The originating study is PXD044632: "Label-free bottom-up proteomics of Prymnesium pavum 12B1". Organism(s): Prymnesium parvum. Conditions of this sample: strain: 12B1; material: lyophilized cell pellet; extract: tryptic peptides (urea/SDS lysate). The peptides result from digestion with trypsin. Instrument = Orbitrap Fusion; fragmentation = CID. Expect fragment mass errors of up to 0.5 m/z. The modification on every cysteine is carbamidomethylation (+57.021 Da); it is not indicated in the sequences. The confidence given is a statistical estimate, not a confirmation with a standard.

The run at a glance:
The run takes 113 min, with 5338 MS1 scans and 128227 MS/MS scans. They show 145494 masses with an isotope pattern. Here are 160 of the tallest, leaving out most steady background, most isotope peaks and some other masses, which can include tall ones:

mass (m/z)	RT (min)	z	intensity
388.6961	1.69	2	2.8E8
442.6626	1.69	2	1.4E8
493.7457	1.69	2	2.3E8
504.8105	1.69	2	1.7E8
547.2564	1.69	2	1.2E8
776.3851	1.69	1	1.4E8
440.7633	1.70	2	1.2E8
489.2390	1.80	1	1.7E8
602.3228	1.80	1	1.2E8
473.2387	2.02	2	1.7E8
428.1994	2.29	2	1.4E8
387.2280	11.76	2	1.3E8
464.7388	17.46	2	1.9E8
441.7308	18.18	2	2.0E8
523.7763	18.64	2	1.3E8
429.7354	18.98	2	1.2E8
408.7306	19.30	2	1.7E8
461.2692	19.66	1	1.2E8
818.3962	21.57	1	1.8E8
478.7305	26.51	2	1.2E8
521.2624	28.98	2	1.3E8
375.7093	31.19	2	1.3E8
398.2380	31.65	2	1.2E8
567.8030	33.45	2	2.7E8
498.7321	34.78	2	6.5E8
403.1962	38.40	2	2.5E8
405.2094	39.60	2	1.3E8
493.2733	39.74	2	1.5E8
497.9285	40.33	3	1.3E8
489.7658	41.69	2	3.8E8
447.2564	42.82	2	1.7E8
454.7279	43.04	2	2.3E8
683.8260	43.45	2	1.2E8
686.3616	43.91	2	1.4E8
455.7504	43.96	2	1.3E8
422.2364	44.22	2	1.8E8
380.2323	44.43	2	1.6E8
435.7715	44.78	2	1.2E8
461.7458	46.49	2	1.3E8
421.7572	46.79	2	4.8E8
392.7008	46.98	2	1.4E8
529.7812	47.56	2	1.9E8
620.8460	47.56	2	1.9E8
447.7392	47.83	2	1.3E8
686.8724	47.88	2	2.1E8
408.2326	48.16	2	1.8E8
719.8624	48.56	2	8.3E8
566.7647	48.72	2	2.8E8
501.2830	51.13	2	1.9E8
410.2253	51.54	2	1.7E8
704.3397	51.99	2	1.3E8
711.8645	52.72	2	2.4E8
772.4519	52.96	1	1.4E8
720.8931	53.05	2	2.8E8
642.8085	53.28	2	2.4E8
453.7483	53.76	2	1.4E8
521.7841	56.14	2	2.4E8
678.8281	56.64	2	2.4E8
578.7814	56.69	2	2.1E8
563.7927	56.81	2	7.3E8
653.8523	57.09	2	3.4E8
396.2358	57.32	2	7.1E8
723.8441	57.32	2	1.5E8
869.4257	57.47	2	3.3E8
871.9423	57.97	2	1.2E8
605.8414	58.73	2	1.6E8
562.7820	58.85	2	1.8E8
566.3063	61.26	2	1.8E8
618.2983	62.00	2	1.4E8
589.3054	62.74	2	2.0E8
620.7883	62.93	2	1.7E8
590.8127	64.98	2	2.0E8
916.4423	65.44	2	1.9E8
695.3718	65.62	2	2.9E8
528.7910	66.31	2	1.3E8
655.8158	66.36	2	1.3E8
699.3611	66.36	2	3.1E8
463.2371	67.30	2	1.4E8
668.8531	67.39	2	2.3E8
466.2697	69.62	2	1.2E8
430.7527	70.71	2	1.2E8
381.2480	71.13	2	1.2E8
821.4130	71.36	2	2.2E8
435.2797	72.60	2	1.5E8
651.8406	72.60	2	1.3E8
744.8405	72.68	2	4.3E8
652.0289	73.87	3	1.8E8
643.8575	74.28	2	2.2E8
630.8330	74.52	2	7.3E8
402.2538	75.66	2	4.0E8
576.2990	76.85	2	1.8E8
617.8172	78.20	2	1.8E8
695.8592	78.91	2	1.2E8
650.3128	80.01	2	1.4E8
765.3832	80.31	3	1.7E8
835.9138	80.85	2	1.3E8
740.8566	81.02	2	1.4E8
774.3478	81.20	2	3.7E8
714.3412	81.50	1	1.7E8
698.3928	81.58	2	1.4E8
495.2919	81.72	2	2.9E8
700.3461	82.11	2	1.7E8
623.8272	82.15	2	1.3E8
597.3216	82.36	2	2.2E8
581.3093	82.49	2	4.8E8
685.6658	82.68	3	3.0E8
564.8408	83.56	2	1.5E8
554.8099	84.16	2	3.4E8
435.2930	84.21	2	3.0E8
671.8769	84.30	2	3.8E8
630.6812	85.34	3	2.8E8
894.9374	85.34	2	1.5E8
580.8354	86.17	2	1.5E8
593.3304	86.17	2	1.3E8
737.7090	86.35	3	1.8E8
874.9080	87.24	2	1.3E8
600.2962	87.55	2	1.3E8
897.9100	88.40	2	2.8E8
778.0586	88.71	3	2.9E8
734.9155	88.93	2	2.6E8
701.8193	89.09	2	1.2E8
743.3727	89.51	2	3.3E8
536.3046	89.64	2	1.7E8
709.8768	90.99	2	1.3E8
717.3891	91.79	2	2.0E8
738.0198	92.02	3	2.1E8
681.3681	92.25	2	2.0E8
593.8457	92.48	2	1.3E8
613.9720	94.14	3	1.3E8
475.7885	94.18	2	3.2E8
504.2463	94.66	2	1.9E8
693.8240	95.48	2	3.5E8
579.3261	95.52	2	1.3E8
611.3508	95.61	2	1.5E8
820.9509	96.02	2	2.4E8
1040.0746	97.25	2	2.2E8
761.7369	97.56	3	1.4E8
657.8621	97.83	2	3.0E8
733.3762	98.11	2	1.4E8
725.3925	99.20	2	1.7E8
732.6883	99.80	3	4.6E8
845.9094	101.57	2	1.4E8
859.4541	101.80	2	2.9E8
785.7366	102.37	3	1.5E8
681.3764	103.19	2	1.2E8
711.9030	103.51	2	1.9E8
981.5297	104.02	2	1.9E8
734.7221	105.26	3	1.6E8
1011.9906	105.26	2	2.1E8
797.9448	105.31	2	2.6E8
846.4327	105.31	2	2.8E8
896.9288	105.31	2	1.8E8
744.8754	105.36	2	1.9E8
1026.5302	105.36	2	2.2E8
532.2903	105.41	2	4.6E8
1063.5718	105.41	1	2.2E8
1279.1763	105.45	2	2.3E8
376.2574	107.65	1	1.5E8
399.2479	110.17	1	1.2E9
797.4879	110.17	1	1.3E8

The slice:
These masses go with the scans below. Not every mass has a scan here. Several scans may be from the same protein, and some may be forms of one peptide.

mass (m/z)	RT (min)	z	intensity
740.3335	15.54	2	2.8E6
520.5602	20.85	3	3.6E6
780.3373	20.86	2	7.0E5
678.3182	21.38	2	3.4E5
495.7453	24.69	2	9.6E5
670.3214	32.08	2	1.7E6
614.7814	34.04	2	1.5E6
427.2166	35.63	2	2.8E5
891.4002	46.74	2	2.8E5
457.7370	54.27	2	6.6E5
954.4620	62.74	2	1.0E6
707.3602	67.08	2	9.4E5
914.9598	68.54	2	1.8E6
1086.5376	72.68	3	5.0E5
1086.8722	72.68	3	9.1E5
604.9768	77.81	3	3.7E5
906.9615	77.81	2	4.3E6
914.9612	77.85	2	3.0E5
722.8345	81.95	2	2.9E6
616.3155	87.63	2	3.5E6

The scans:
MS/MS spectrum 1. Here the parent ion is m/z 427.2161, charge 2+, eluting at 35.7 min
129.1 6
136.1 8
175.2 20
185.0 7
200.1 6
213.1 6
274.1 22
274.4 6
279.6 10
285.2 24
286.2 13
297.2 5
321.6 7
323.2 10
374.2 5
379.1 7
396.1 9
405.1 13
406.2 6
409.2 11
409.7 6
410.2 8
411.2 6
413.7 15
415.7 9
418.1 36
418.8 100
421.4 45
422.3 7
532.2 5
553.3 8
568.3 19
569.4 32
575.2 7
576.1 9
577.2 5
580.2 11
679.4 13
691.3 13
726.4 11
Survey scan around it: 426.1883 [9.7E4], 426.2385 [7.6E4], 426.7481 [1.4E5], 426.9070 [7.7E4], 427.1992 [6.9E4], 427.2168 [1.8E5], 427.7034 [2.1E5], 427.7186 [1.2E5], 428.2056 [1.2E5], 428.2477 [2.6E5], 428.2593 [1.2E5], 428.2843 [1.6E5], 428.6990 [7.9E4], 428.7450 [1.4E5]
Proposed sequence: unidentified

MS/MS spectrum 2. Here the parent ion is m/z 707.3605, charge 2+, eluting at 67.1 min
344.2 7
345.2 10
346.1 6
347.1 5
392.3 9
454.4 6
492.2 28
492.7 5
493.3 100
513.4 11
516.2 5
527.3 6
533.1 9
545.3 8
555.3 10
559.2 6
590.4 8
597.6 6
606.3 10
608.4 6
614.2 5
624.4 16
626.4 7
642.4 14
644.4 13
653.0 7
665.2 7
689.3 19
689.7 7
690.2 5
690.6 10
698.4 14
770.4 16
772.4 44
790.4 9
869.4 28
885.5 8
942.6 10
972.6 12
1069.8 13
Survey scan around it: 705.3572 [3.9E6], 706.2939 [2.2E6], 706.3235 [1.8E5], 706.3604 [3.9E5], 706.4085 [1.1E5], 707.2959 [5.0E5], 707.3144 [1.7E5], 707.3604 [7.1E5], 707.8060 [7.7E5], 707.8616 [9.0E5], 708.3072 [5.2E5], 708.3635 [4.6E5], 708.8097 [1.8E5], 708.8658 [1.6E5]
Proposed sequence: GSSLSLVQSYSASK
Confidence: 99%
Not ruled out: none in contention
Source protein: Fe-S cluster assembly protein SufD (AB1Y20_007775, A0AB34IRW6)
Marked peaks:
b8	772.4
y8	869.4
y6-18	624.4
y7	770.4
prec-18^2+	698.4
y6	642.4
b7	644.4
y5	555.3
b4	345.2
y4	392.3
b6	545.3
b7-18	626.4
b6-18	527.3

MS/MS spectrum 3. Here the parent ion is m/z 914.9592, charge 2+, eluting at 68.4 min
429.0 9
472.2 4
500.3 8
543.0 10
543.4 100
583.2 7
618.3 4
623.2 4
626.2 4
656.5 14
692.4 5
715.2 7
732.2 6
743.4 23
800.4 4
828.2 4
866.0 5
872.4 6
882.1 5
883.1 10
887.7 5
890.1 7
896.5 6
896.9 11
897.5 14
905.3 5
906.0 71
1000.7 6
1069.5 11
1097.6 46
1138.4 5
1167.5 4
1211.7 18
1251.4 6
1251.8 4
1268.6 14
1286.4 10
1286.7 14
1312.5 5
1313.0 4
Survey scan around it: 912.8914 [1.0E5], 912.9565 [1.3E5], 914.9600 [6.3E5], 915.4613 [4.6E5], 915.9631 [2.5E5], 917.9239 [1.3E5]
Proposed sequence: QM[+15.9949]LGATNPQESLPGTIR
Confidence: 99%
Not ruled out: none in contention
Source protein: Nucleoside diphosphate kinase (AB1Y20_022217, A0AB34JIY9)
Marked peaks:
y5	543.4
prec-18^2+	906.0
y10	1097.6
y7	743.4
y11	1211.7
y6	656.5
b12-18	1268.6
b12	1286.7
b10-17	1069.5
b4-17	429.0
b5-17	500.3
b7-17	715.2
b7	732.2
y8	872.4
y13^2+	692.4
y12	1312.5
b6	618.3

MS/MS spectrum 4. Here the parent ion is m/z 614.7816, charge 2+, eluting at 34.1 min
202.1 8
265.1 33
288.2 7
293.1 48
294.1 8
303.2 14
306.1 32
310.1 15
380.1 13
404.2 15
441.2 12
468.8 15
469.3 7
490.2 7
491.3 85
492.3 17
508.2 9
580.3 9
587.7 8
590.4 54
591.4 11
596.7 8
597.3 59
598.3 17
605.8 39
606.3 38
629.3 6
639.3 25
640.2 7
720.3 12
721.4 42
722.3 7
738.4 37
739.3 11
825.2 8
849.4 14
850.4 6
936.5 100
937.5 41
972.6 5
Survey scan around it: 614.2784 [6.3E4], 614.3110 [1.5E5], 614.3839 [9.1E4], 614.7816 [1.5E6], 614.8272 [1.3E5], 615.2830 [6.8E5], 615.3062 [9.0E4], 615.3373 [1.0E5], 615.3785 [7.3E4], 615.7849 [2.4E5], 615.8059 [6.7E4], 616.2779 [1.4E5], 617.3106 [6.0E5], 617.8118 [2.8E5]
Proposed sequence: YESQMVSTGAR
Confidence: 99%
Not ruled out: none in contention
Source protein: Fe-S cluster assembly protein SufD (AB1Y20_007775, A0AB34IRW6)
Marked peaks:
y9	936.5
y5	491.3
y6	590.4
b2	293.1
y7	721.4
y9 M+1	937.5
prec-18^2+	605.8
b6	738.4
a2	265.1
b5	639.3
y5 M+1	492.3
y4	404.2
y9^2+	468.8
y8	849.4
y3	303.2
b3	380.1
b6-18	720.3
y6 M+1	591.4
b6 M+1	739.3
b4	508.2
y7 M+1	722.3
b5 M+1	640.2
b4-18	490.2
y8 M+1	850.4

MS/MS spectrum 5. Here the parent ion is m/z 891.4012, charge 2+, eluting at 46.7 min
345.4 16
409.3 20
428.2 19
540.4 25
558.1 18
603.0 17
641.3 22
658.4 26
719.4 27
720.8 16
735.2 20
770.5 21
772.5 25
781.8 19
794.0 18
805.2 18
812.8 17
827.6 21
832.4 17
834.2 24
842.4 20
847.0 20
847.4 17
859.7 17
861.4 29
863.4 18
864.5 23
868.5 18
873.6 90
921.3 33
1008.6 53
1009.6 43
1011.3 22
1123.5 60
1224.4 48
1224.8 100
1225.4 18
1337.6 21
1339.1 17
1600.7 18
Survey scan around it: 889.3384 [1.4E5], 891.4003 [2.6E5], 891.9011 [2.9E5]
Proposed sequence: EGGSNITDSSVEEASTAK
Confidence: 90%
Not ruled out: none in contention
Source protein: PH domain-containing protein (AB1Y20_001202, A0AB34KBB2)
Marked peaks:
y12	1224.8
y11	1123.5
y10	1008.6
y10 M+1	1009.6
y9	921.3
b9	861.4
y8	834.2
b7-18	641.3
y13	1337.6
y7	735.2
b5-17	428.2
b6	558.1

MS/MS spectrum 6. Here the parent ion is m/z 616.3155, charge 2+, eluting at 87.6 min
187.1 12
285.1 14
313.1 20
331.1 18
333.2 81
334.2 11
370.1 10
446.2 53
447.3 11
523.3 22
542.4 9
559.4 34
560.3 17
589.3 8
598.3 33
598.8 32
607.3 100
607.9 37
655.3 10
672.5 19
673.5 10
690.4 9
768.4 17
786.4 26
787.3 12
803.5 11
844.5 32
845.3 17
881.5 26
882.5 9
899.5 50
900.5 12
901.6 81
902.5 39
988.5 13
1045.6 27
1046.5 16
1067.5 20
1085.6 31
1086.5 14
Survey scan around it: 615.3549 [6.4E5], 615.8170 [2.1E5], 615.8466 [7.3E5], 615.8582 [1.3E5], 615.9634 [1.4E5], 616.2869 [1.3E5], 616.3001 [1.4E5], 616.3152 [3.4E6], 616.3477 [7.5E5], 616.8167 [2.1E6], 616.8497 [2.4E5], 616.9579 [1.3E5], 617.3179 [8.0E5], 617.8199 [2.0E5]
Proposed sequence: no peptide assigned

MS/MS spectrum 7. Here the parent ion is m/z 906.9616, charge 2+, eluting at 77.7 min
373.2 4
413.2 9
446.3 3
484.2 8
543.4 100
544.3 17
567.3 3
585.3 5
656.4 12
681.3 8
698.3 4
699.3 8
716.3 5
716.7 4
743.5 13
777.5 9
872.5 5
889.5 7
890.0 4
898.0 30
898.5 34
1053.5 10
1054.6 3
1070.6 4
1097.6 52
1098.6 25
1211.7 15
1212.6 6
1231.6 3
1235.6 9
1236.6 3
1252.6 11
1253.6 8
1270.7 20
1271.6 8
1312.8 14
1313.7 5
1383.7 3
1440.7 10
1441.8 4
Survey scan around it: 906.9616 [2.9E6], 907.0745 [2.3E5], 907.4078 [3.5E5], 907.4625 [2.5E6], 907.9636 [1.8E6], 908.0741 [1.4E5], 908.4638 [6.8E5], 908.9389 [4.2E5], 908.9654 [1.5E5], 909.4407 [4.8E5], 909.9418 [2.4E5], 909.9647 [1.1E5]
Relative to scan 3, this peptide measures about 16.00 Da lighter. Shared peaks include scan 3's y5, y6, y7, y8, y10, y11 and y12. Moved by the same mass: scan 3's b7 to 716.3, b12 to 1270.7.
Proposed sequence: QMLGATNPQESLPGTIR
Confidence: 99%
Not ruled out: none in contention
Source protein: Nucleoside diphosphate kinase (AB1Y20_022217, A0AB34JIY9)
Marked peaks:
y5	543.4
y10	1097.6
prec-18^2+	898.0
y10 M+1	1098.6
b12	1270.7
y5 M+1	544.3
y11	1211.7
y12	1312.8
y7	743.5
y6	656.4
b12-18	1252.6
y14	1440.7
b10-17	1053.5
y15^2+	777.5
b4-17	413.2
b12 M+1	1271.6
b5-17	484.2
b7-17	699.3
y11 M+1	1212.6
y12 M+1	1313.7
b6-17	585.3
b7	716.3
y8	872.5
b10	1070.6
y14 M+1	1441.8
b3	373.2
b7-18	698.3
b10-17 M+1	1054.6
y4	446.3
y13	1383.7

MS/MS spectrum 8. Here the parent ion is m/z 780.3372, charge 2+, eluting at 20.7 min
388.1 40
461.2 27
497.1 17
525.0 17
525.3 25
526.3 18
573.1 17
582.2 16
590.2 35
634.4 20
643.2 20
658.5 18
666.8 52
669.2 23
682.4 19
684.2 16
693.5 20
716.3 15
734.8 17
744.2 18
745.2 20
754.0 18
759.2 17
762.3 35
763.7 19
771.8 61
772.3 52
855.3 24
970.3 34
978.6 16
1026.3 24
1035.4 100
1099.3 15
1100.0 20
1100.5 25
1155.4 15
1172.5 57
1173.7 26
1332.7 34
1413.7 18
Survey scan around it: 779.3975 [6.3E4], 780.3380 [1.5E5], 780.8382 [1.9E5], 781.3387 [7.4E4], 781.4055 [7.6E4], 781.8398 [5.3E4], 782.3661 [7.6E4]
Proposed sequence: NICHGSDSVENAEK
Confidence: 99%
Not ruled out: none in contention
Source protein: Nucleoside diphosphate kinase (AB1Y20_022217, A0AB34JIY9)
Marked peaks:
y10	1035.4
y11	1172.5
y12^2+	666.8
b3	388.1
y5	590.2
y12	1332.7
b9	970.3
y4	461.2
y11 M+1	1173.7
b4	525.3
b6	669.2
a4	497.1
y5-17	573.1
y7-17	759.2
b5	582.2
y11-17	1155.4
b10	1099.3

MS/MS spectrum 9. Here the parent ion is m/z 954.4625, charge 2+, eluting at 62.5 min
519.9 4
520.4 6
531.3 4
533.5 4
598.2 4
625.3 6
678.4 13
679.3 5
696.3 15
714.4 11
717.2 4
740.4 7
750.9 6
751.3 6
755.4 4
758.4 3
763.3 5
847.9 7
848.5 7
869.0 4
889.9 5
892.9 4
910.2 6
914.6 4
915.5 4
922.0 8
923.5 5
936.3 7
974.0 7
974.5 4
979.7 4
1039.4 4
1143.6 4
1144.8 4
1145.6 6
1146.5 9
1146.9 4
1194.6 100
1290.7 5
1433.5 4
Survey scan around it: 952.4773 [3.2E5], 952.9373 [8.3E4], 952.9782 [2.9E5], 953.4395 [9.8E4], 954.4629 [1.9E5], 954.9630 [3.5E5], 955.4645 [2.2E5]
Proposed sequence: AATSSGPAAPPMPEVSGGAPR
Confidence: 60%
Not ruled out: another sequence or form - 40%
Source protein: Uncharacterized protein (AB1Y20_012930, A0AB34IMR4), if the peptide is right
Marked peaks:
y12	1194.6
b9-18	696.3
b9	714.4
b12	1039.4
y8-17	755.4

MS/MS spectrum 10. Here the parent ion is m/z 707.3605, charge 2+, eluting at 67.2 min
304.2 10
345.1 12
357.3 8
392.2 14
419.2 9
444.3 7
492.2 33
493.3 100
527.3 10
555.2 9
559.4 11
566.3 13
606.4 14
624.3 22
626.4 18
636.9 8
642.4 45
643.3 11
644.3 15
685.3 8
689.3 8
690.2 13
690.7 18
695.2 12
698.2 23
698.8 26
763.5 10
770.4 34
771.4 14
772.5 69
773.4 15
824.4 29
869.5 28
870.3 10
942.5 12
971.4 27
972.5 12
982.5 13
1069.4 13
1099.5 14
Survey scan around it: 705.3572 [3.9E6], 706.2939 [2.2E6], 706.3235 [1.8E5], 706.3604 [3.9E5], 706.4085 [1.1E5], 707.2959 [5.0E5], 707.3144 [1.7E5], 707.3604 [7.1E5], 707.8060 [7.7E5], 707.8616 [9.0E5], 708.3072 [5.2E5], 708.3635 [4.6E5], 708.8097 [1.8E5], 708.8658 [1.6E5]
The same precursor as scan 2 and at about the same time. The peaks in common include scan 2's b4, b7, b8, y4, y5, y6, y7 and y8.
Proposed sequence: GSSLSLVQSYSASK
Confidence: 99%
Not ruled out: none in contention
Source protein: Fe-S cluster assembly protein SufD (AB1Y20_007775, A0AB34IRW6)
Marked peaks:
b8	772.5
y6	642.4
y7	770.4
y9^2+	492.2
y8	869.5
prec-18^2+	698.2
y6-18	624.3
b7-18 or y12-18^2+	626.4
b8 M+1	773.4
b7	644.3
y7 M+1	771.4
y4	392.2
y10	1069.4
y9	982.5
b4	345.1
y6 M+1	643.3
y8 M+1	870.3
b6-18	527.3
y5	555.2

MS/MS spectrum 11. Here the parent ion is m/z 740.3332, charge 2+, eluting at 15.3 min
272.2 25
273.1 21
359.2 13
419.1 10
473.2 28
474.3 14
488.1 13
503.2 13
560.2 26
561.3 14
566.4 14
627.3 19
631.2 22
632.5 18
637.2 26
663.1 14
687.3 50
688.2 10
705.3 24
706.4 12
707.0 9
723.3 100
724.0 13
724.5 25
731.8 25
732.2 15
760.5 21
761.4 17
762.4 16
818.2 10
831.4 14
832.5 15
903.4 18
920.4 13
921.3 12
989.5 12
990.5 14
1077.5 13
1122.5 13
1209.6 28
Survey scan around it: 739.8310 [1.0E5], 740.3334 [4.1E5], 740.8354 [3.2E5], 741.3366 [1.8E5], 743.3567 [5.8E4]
Proposed sequence: ASASSSSAAEASGGSPR
Confidence: 99%
Not ruled out: none in contention
Source protein: Uncharacterized protein (AB1Y20_012930, A0AB34IMR4)
Marked peaks:
y5 or b6-18	473.2
y6 or b7-18	560.2
y2	272.2
y7 or b8-18	631.2
y8	760.5
y9 or b10-18	831.4
b11	920.4
y3	359.2
y11	989.5

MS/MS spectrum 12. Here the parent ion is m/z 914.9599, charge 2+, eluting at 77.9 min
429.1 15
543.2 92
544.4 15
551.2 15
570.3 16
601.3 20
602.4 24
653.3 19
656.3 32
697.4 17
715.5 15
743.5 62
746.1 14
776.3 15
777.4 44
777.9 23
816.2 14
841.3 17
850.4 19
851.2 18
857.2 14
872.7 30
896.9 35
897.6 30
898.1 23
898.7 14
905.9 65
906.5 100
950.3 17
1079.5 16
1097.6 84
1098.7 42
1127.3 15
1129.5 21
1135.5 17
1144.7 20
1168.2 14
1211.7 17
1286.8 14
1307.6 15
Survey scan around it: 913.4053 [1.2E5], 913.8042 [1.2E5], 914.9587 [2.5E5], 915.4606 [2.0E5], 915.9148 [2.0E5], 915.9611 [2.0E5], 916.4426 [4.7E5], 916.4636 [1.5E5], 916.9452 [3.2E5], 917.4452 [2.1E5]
Same precursor as scan 3, but 9 min later. Shared peaks include scan 3's b12, y5, y6, y7, y8, y10 and y11.
Proposed sequence: QM[+15.9949]LGATNPQESLPGTIR
Confidence: 99%
Not ruled out: none in contention
Source protein: Nucleoside diphosphate kinase (AB1Y20_022217, A0AB34JIY9)
Marked peaks:
y5	543.2
y10	1097.6
prec-18^2+	905.9
y7	743.5
y15^2+	777.4
y10 M+1	1098.7
y6	656.3
y8	872.7
b6-17	601.3
y11	1211.7
b7-17	715.5
b4-17	429.1
y5 M+1	544.4
b12	1286.8

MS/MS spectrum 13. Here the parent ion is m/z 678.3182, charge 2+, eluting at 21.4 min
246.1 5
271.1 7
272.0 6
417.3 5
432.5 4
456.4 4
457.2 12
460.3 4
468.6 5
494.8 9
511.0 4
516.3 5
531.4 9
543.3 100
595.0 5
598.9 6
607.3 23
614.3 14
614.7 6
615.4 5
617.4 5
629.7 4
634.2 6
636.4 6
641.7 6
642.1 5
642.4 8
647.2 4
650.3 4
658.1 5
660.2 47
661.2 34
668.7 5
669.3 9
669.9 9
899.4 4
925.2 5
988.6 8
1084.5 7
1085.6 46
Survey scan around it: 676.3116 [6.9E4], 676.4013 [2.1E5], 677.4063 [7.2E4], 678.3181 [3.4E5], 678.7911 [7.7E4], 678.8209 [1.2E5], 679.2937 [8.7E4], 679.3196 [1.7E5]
Proposed sequence: AAQPPM[+15.9949]EASGGAPR
Confidence: 99%
Not ruled out: none in contention
Source protein: Uncharacterized protein (AB1Y20_012930, A0AB34IMR4)
Marked peaks:
y11^2+	543.3
y11	1085.6
y12^2+	607.3
y5	457.2
y10^2+	494.8
prec-18^2+	669.3
y10	988.6
b3	271.1
b12	1084.5
b9	899.4

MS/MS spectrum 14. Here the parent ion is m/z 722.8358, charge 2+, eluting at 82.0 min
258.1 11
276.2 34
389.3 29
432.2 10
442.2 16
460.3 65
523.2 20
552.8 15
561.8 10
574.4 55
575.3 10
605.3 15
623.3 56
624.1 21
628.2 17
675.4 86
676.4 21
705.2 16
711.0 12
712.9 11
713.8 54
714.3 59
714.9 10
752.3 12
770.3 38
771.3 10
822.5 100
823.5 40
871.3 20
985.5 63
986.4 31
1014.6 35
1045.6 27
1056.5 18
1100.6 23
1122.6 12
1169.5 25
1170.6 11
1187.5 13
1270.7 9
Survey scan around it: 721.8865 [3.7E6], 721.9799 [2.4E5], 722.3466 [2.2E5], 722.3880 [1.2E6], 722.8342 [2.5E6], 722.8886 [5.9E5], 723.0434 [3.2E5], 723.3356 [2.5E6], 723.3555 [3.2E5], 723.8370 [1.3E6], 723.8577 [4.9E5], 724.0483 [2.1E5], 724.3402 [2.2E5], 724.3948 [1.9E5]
Proposed sequence: AADSDYFTNALTR
Confidence: 99%
Not ruled out: none in contention
Source protein: Fe-S cluster assembly protein SufD (AB1Y20_007775, A0AB34IRW6)
Marked peaks:
y7	822.5
y6	675.4
y4	460.3
y8	985.5
prec-18^2+	714.3
b6	623.3
y5	574.4
y7 M+1	823.5
b7	770.3
y2	276.2
y8 M+1	986.4
y3	389.3
b11	1169.5
y9	1100.6
y6 M+1	676.4
b6 M+1	624.1
b8	871.3
b10	1056.5
b5-18	442.2
b6-18	605.3
y10	1187.5
b7-18	752.3
b3	258.1
a5	432.2
b7 M+1	771.3
y5 M+1	575.3
b12	1270.7

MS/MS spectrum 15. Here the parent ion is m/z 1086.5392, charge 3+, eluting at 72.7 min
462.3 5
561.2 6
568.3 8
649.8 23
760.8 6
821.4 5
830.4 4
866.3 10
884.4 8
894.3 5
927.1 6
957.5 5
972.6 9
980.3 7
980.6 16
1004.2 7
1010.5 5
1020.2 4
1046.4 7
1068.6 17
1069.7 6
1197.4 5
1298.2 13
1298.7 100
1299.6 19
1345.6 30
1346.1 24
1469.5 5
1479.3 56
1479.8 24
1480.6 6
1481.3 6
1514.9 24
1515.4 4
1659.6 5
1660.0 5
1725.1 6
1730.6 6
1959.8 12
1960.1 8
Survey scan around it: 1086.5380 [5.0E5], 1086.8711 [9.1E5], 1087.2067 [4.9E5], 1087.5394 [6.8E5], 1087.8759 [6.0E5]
Proposed sequence: TQAPVAPAASASVSAHSPETVPPPSTLTEEEAK
Confidence: 60%
Not ruled out: another sequence or form - 40%
Source protein: Uncharacterized protein (AB1Y20_012930, A0AB34IMR4), if the peptide is right
Marked peaks:
y12	1298.7
y30^2+	1479.3
y27^2+	1345.6
y31^2+	1514.9
y12^2+	649.8
y12 M+1	1299.6
b23-18^2+	1068.6
b21^2+	980.6
b21	1959.8
b6	568.3
y16	1725.1
b10	894.3
b22-18^2+	1020.2

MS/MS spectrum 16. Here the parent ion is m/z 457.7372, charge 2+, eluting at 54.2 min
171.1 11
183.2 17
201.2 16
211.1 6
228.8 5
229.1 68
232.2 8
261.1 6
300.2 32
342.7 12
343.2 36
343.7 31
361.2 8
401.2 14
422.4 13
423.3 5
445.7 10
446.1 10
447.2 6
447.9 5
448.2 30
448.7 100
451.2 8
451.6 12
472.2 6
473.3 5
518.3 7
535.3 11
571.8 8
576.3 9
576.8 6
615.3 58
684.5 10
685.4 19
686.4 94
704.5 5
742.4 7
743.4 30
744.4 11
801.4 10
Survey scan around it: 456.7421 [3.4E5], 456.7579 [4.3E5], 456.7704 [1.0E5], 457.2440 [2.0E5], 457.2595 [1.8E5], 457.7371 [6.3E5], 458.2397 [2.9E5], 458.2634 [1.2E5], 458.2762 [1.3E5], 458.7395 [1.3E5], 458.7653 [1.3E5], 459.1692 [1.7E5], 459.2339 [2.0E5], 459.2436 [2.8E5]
Proposed sequence: LDAPAWGGK
Confidence: 99%
Not ruled out: none in contention
Source protein: Uncharacterized protein (AB1Y20_012930, A0AB34IMR4)
Marked peaks:
prec-18^2+	448.7
y7	686.4
b2	229.1
y6	615.3
b3	300.2
y7^2+	343.7
a2	201.2
y8^2+	401.2
y8	801.4
y5	518.3
y3	261.1
b2-18	211.1

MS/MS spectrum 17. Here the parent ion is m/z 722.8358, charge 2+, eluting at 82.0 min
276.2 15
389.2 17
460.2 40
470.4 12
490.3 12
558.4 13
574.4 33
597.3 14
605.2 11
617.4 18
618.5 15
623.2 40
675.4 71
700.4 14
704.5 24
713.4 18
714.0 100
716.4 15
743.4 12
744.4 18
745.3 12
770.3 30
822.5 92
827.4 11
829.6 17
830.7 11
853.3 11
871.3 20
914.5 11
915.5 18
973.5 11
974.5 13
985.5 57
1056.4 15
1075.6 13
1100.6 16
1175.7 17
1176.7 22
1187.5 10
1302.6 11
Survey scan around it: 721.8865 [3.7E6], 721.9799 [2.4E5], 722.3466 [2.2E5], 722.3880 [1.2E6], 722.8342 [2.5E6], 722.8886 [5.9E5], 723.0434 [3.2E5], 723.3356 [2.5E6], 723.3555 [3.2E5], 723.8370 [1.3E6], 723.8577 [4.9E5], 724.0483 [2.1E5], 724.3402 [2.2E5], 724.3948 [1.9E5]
Same precursor as scan 14 and at about the same time. The peaks in common include scan 14's y2, y3, y5, y6, y7, y8, y9 and y10.
Proposed sequence: AADSDYFTNALTR
Confidence: 99%
Not ruled out: none in contention
Source protein: Fe-S cluster assembly protein SufD (AB1Y20_007775, A0AB34IRW6)
Marked peaks:
prec-18^2+	714.0
y7	822.5
y6	675.4
y8	985.5
b6	623.2
b5 or y4	460.2
y5	574.4
b7	770.3
b8	871.3
y3	389.2
y9	1100.6
y2	276.2
b10	1056.4
y11	1302.6
b8-18	853.3
b6-18	605.2
y10	1187.5

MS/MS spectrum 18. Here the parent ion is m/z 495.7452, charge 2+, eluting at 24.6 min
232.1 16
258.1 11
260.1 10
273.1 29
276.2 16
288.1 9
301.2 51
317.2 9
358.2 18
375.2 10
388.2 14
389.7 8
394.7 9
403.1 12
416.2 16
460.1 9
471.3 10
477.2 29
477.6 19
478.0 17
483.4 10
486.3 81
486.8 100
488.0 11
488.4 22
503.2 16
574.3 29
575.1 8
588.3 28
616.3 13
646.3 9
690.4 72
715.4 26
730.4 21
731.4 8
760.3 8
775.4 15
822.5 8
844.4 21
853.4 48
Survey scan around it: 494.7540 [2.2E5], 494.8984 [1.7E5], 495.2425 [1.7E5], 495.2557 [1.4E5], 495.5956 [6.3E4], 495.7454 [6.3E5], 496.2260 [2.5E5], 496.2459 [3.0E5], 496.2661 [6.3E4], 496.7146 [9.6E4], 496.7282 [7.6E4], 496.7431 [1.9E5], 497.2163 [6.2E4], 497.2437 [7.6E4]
Proposed sequence: HYSDLVEK
Confidence: 99%
Not ruled out: none in contention
Source protein: Nucleoside diphosphate kinase (AB1Y20_022217, A0AB34JIY9)
Marked peaks:
prec-18^2+	486.8
y6	690.4
b2	301.2
y7	853.4
a2	273.1
a5	588.3
b6	715.4
y4	488.4
b7	844.4
y3-17 or b6^2+	358.2
y2	276.2
b4	503.2
b3	388.2
b5	616.3
y3	375.2
y4-17	471.3

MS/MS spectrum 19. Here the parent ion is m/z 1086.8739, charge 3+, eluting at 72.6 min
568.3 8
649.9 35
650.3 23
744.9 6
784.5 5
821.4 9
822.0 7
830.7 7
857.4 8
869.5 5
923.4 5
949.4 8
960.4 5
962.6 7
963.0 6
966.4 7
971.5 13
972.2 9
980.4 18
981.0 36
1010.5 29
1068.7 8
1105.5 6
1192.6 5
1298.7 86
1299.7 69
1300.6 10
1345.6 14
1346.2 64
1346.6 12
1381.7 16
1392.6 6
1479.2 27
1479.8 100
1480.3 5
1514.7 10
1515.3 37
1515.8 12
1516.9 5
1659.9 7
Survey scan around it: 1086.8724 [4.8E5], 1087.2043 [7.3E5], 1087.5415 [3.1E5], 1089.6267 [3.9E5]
Proposed sequence: TQAPVAPAASASVSAHSPETVPPPSTLTEEEAK as its M+1 isotope
Confidence: 60%
Not ruled out: another sequence or form - 40%
Source protein: Uncharacterized protein (AB1Y20_012930, A0AB34IMR4), if the peptide is right
Marked peaks:
y12	1298.7
y12 M+1	1299.7
y27^2+	1346.2
y31^2+	1515.3
y12^2+	649.9
y19^2+ or y31^3+	1010.5
y30^2+	1479.2
b21^2+	980.4
b21-18^2+	971.5
b17-18	1515.8
b6	568.3
b23-18^2+	1068.7
b17-18 M+1	1516.9

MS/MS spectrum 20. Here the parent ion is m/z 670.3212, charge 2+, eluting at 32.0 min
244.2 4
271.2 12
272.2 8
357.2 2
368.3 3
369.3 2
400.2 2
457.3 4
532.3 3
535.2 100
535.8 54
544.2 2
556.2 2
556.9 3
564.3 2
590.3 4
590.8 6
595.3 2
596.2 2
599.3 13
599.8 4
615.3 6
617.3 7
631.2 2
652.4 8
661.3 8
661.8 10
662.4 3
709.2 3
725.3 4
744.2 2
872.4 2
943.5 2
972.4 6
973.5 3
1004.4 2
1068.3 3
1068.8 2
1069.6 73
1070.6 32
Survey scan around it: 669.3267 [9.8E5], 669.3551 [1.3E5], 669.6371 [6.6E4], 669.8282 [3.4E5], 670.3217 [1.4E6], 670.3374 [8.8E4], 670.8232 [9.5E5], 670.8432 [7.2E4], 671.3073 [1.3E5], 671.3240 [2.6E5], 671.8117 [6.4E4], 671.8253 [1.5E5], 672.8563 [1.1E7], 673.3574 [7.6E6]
Compared with scan 13, this peptide measures about 15.99 Da lighter. Shared peaks include scan 13's b3 and y5. Shifted by that mass, divided by the ion's charge: that scan's y10 to 972.4, y11 to 1069.6, y11^2+ to 535.2, y12^2+ to 599.3.
Proposed sequence: AAQPPMEASGGAPR
Confidence: 99%
Not ruled out: none in contention
Source protein: Uncharacterized protein (AB1Y20_012930, A0AB34IMR4)
Marked peaks:
y11^2+	535.2
y11	1069.6
y11 M+1	1070.6
y12^2+	599.3
b3	271.2
y2	272.2
prec-18^2+	661.3
y7	615.3
y10	972.4
y5	457.3
b7	725.3
y12-18^2+	590.3
b4	368.3
y10 M+1	973.5
b6	596.2
y6	544.2
y4	400.2

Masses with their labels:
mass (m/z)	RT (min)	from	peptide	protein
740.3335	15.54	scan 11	ASASSSSAAEASGGSPR	Uncharacterized protein (A0AB34IMR4)
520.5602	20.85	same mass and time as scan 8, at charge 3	NICHGSDSVENAEK	Nucleoside diphosphate kinase (A0AB34JIY9)
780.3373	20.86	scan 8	NICHGSDSVENAEK	Nucleoside diphosphate kinase (A0AB34JIY9)
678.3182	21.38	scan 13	AAQPPM[+15.9949]EASGGAPR	Uncharacterized protein (A0AB34IMR4)
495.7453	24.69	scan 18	HYSDLVEK	Nucleoside diphosphate kinase (A0AB34JIY9)
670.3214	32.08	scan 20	AAQPPMEASGGAPR	Uncharacterized protein (A0AB34IMR4)
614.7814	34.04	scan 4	YESQMVSTGAR	Fe-S cluster assembly protein SufD (A0AB34IRW6)
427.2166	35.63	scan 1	unknown	-
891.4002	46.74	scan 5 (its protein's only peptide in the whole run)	EGGSNITDSSVEEASTAK	PH domain-containing protein (A0AB34KBB2) (rests on one peptide)
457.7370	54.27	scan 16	LDAPAWGGK	Uncharacterized protein (A0AB34IMR4)
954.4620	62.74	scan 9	AATSSGPAAPPMPEVSGGAPR (uncertain)	Uncharacterized protein (A0AB34IMR4), if the peptide is right
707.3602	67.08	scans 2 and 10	GSSLSLVQSYSASK	Fe-S cluster assembly protein SufD (A0AB34IRW6)
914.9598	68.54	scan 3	QM[+15.9949]LGATNPQESLPGTIR	Nucleoside diphosphate kinase (A0AB34JIY9)
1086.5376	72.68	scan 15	TQAPVAPAASASVSAHSPETVPPPSTLTEEEAK (uncertain)	Uncharacterized protein (A0AB34IMR4), if the peptide is right
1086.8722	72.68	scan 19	TQAPVAPAASASVSAHSPETVPPPSTLTEEEAK as its M+1 isotope (uncertain)	Uncharacterized protein (A0AB34IMR4), if the peptide is right
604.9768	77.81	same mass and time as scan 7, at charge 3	QMLGATNPQESLPGTIR	Nucleoside diphosphate kinase (A0AB34JIY9)
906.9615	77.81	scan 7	QMLGATNPQESLPGTIR	Nucleoside diphosphate kinase (A0AB34JIY9)
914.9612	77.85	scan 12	QM[+15.9949]LGATNPQESLPGTIR	Nucleoside diphosphate kinase (A0AB34JIY9)
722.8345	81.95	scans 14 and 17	AADSDYFTNALTR	Fe-S cluster assembly protein SufD (A0AB34IRW6)
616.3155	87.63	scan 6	unknown	-

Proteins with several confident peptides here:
- Scans 2, 4, 10, 14 and 17: 3 peptides of Fe-S cluster assembly protein SufD (AB1Y20_007775, A0AB34IRW6). These scans cover residues 241-267 and 304-314 of its 497 residues.
- Scans 3, 7, 8, 12 and 18: 3 peptides of Nucleoside diphosphate kinase (AB1Y20_022217, A0AB34JIY9). These scans cover residues 90-97, 128-144 and 154-167 of its 191 residues.
- Scans 11, 13, 16 and 20: 3 peptides of Uncharacterized protein (AB1Y20_012930, A0AB34IMR4). These scans cover residues 194-210, 233-246 and 429-437 of its 976 residues. Scans 9, 15 and 19 may belong here too.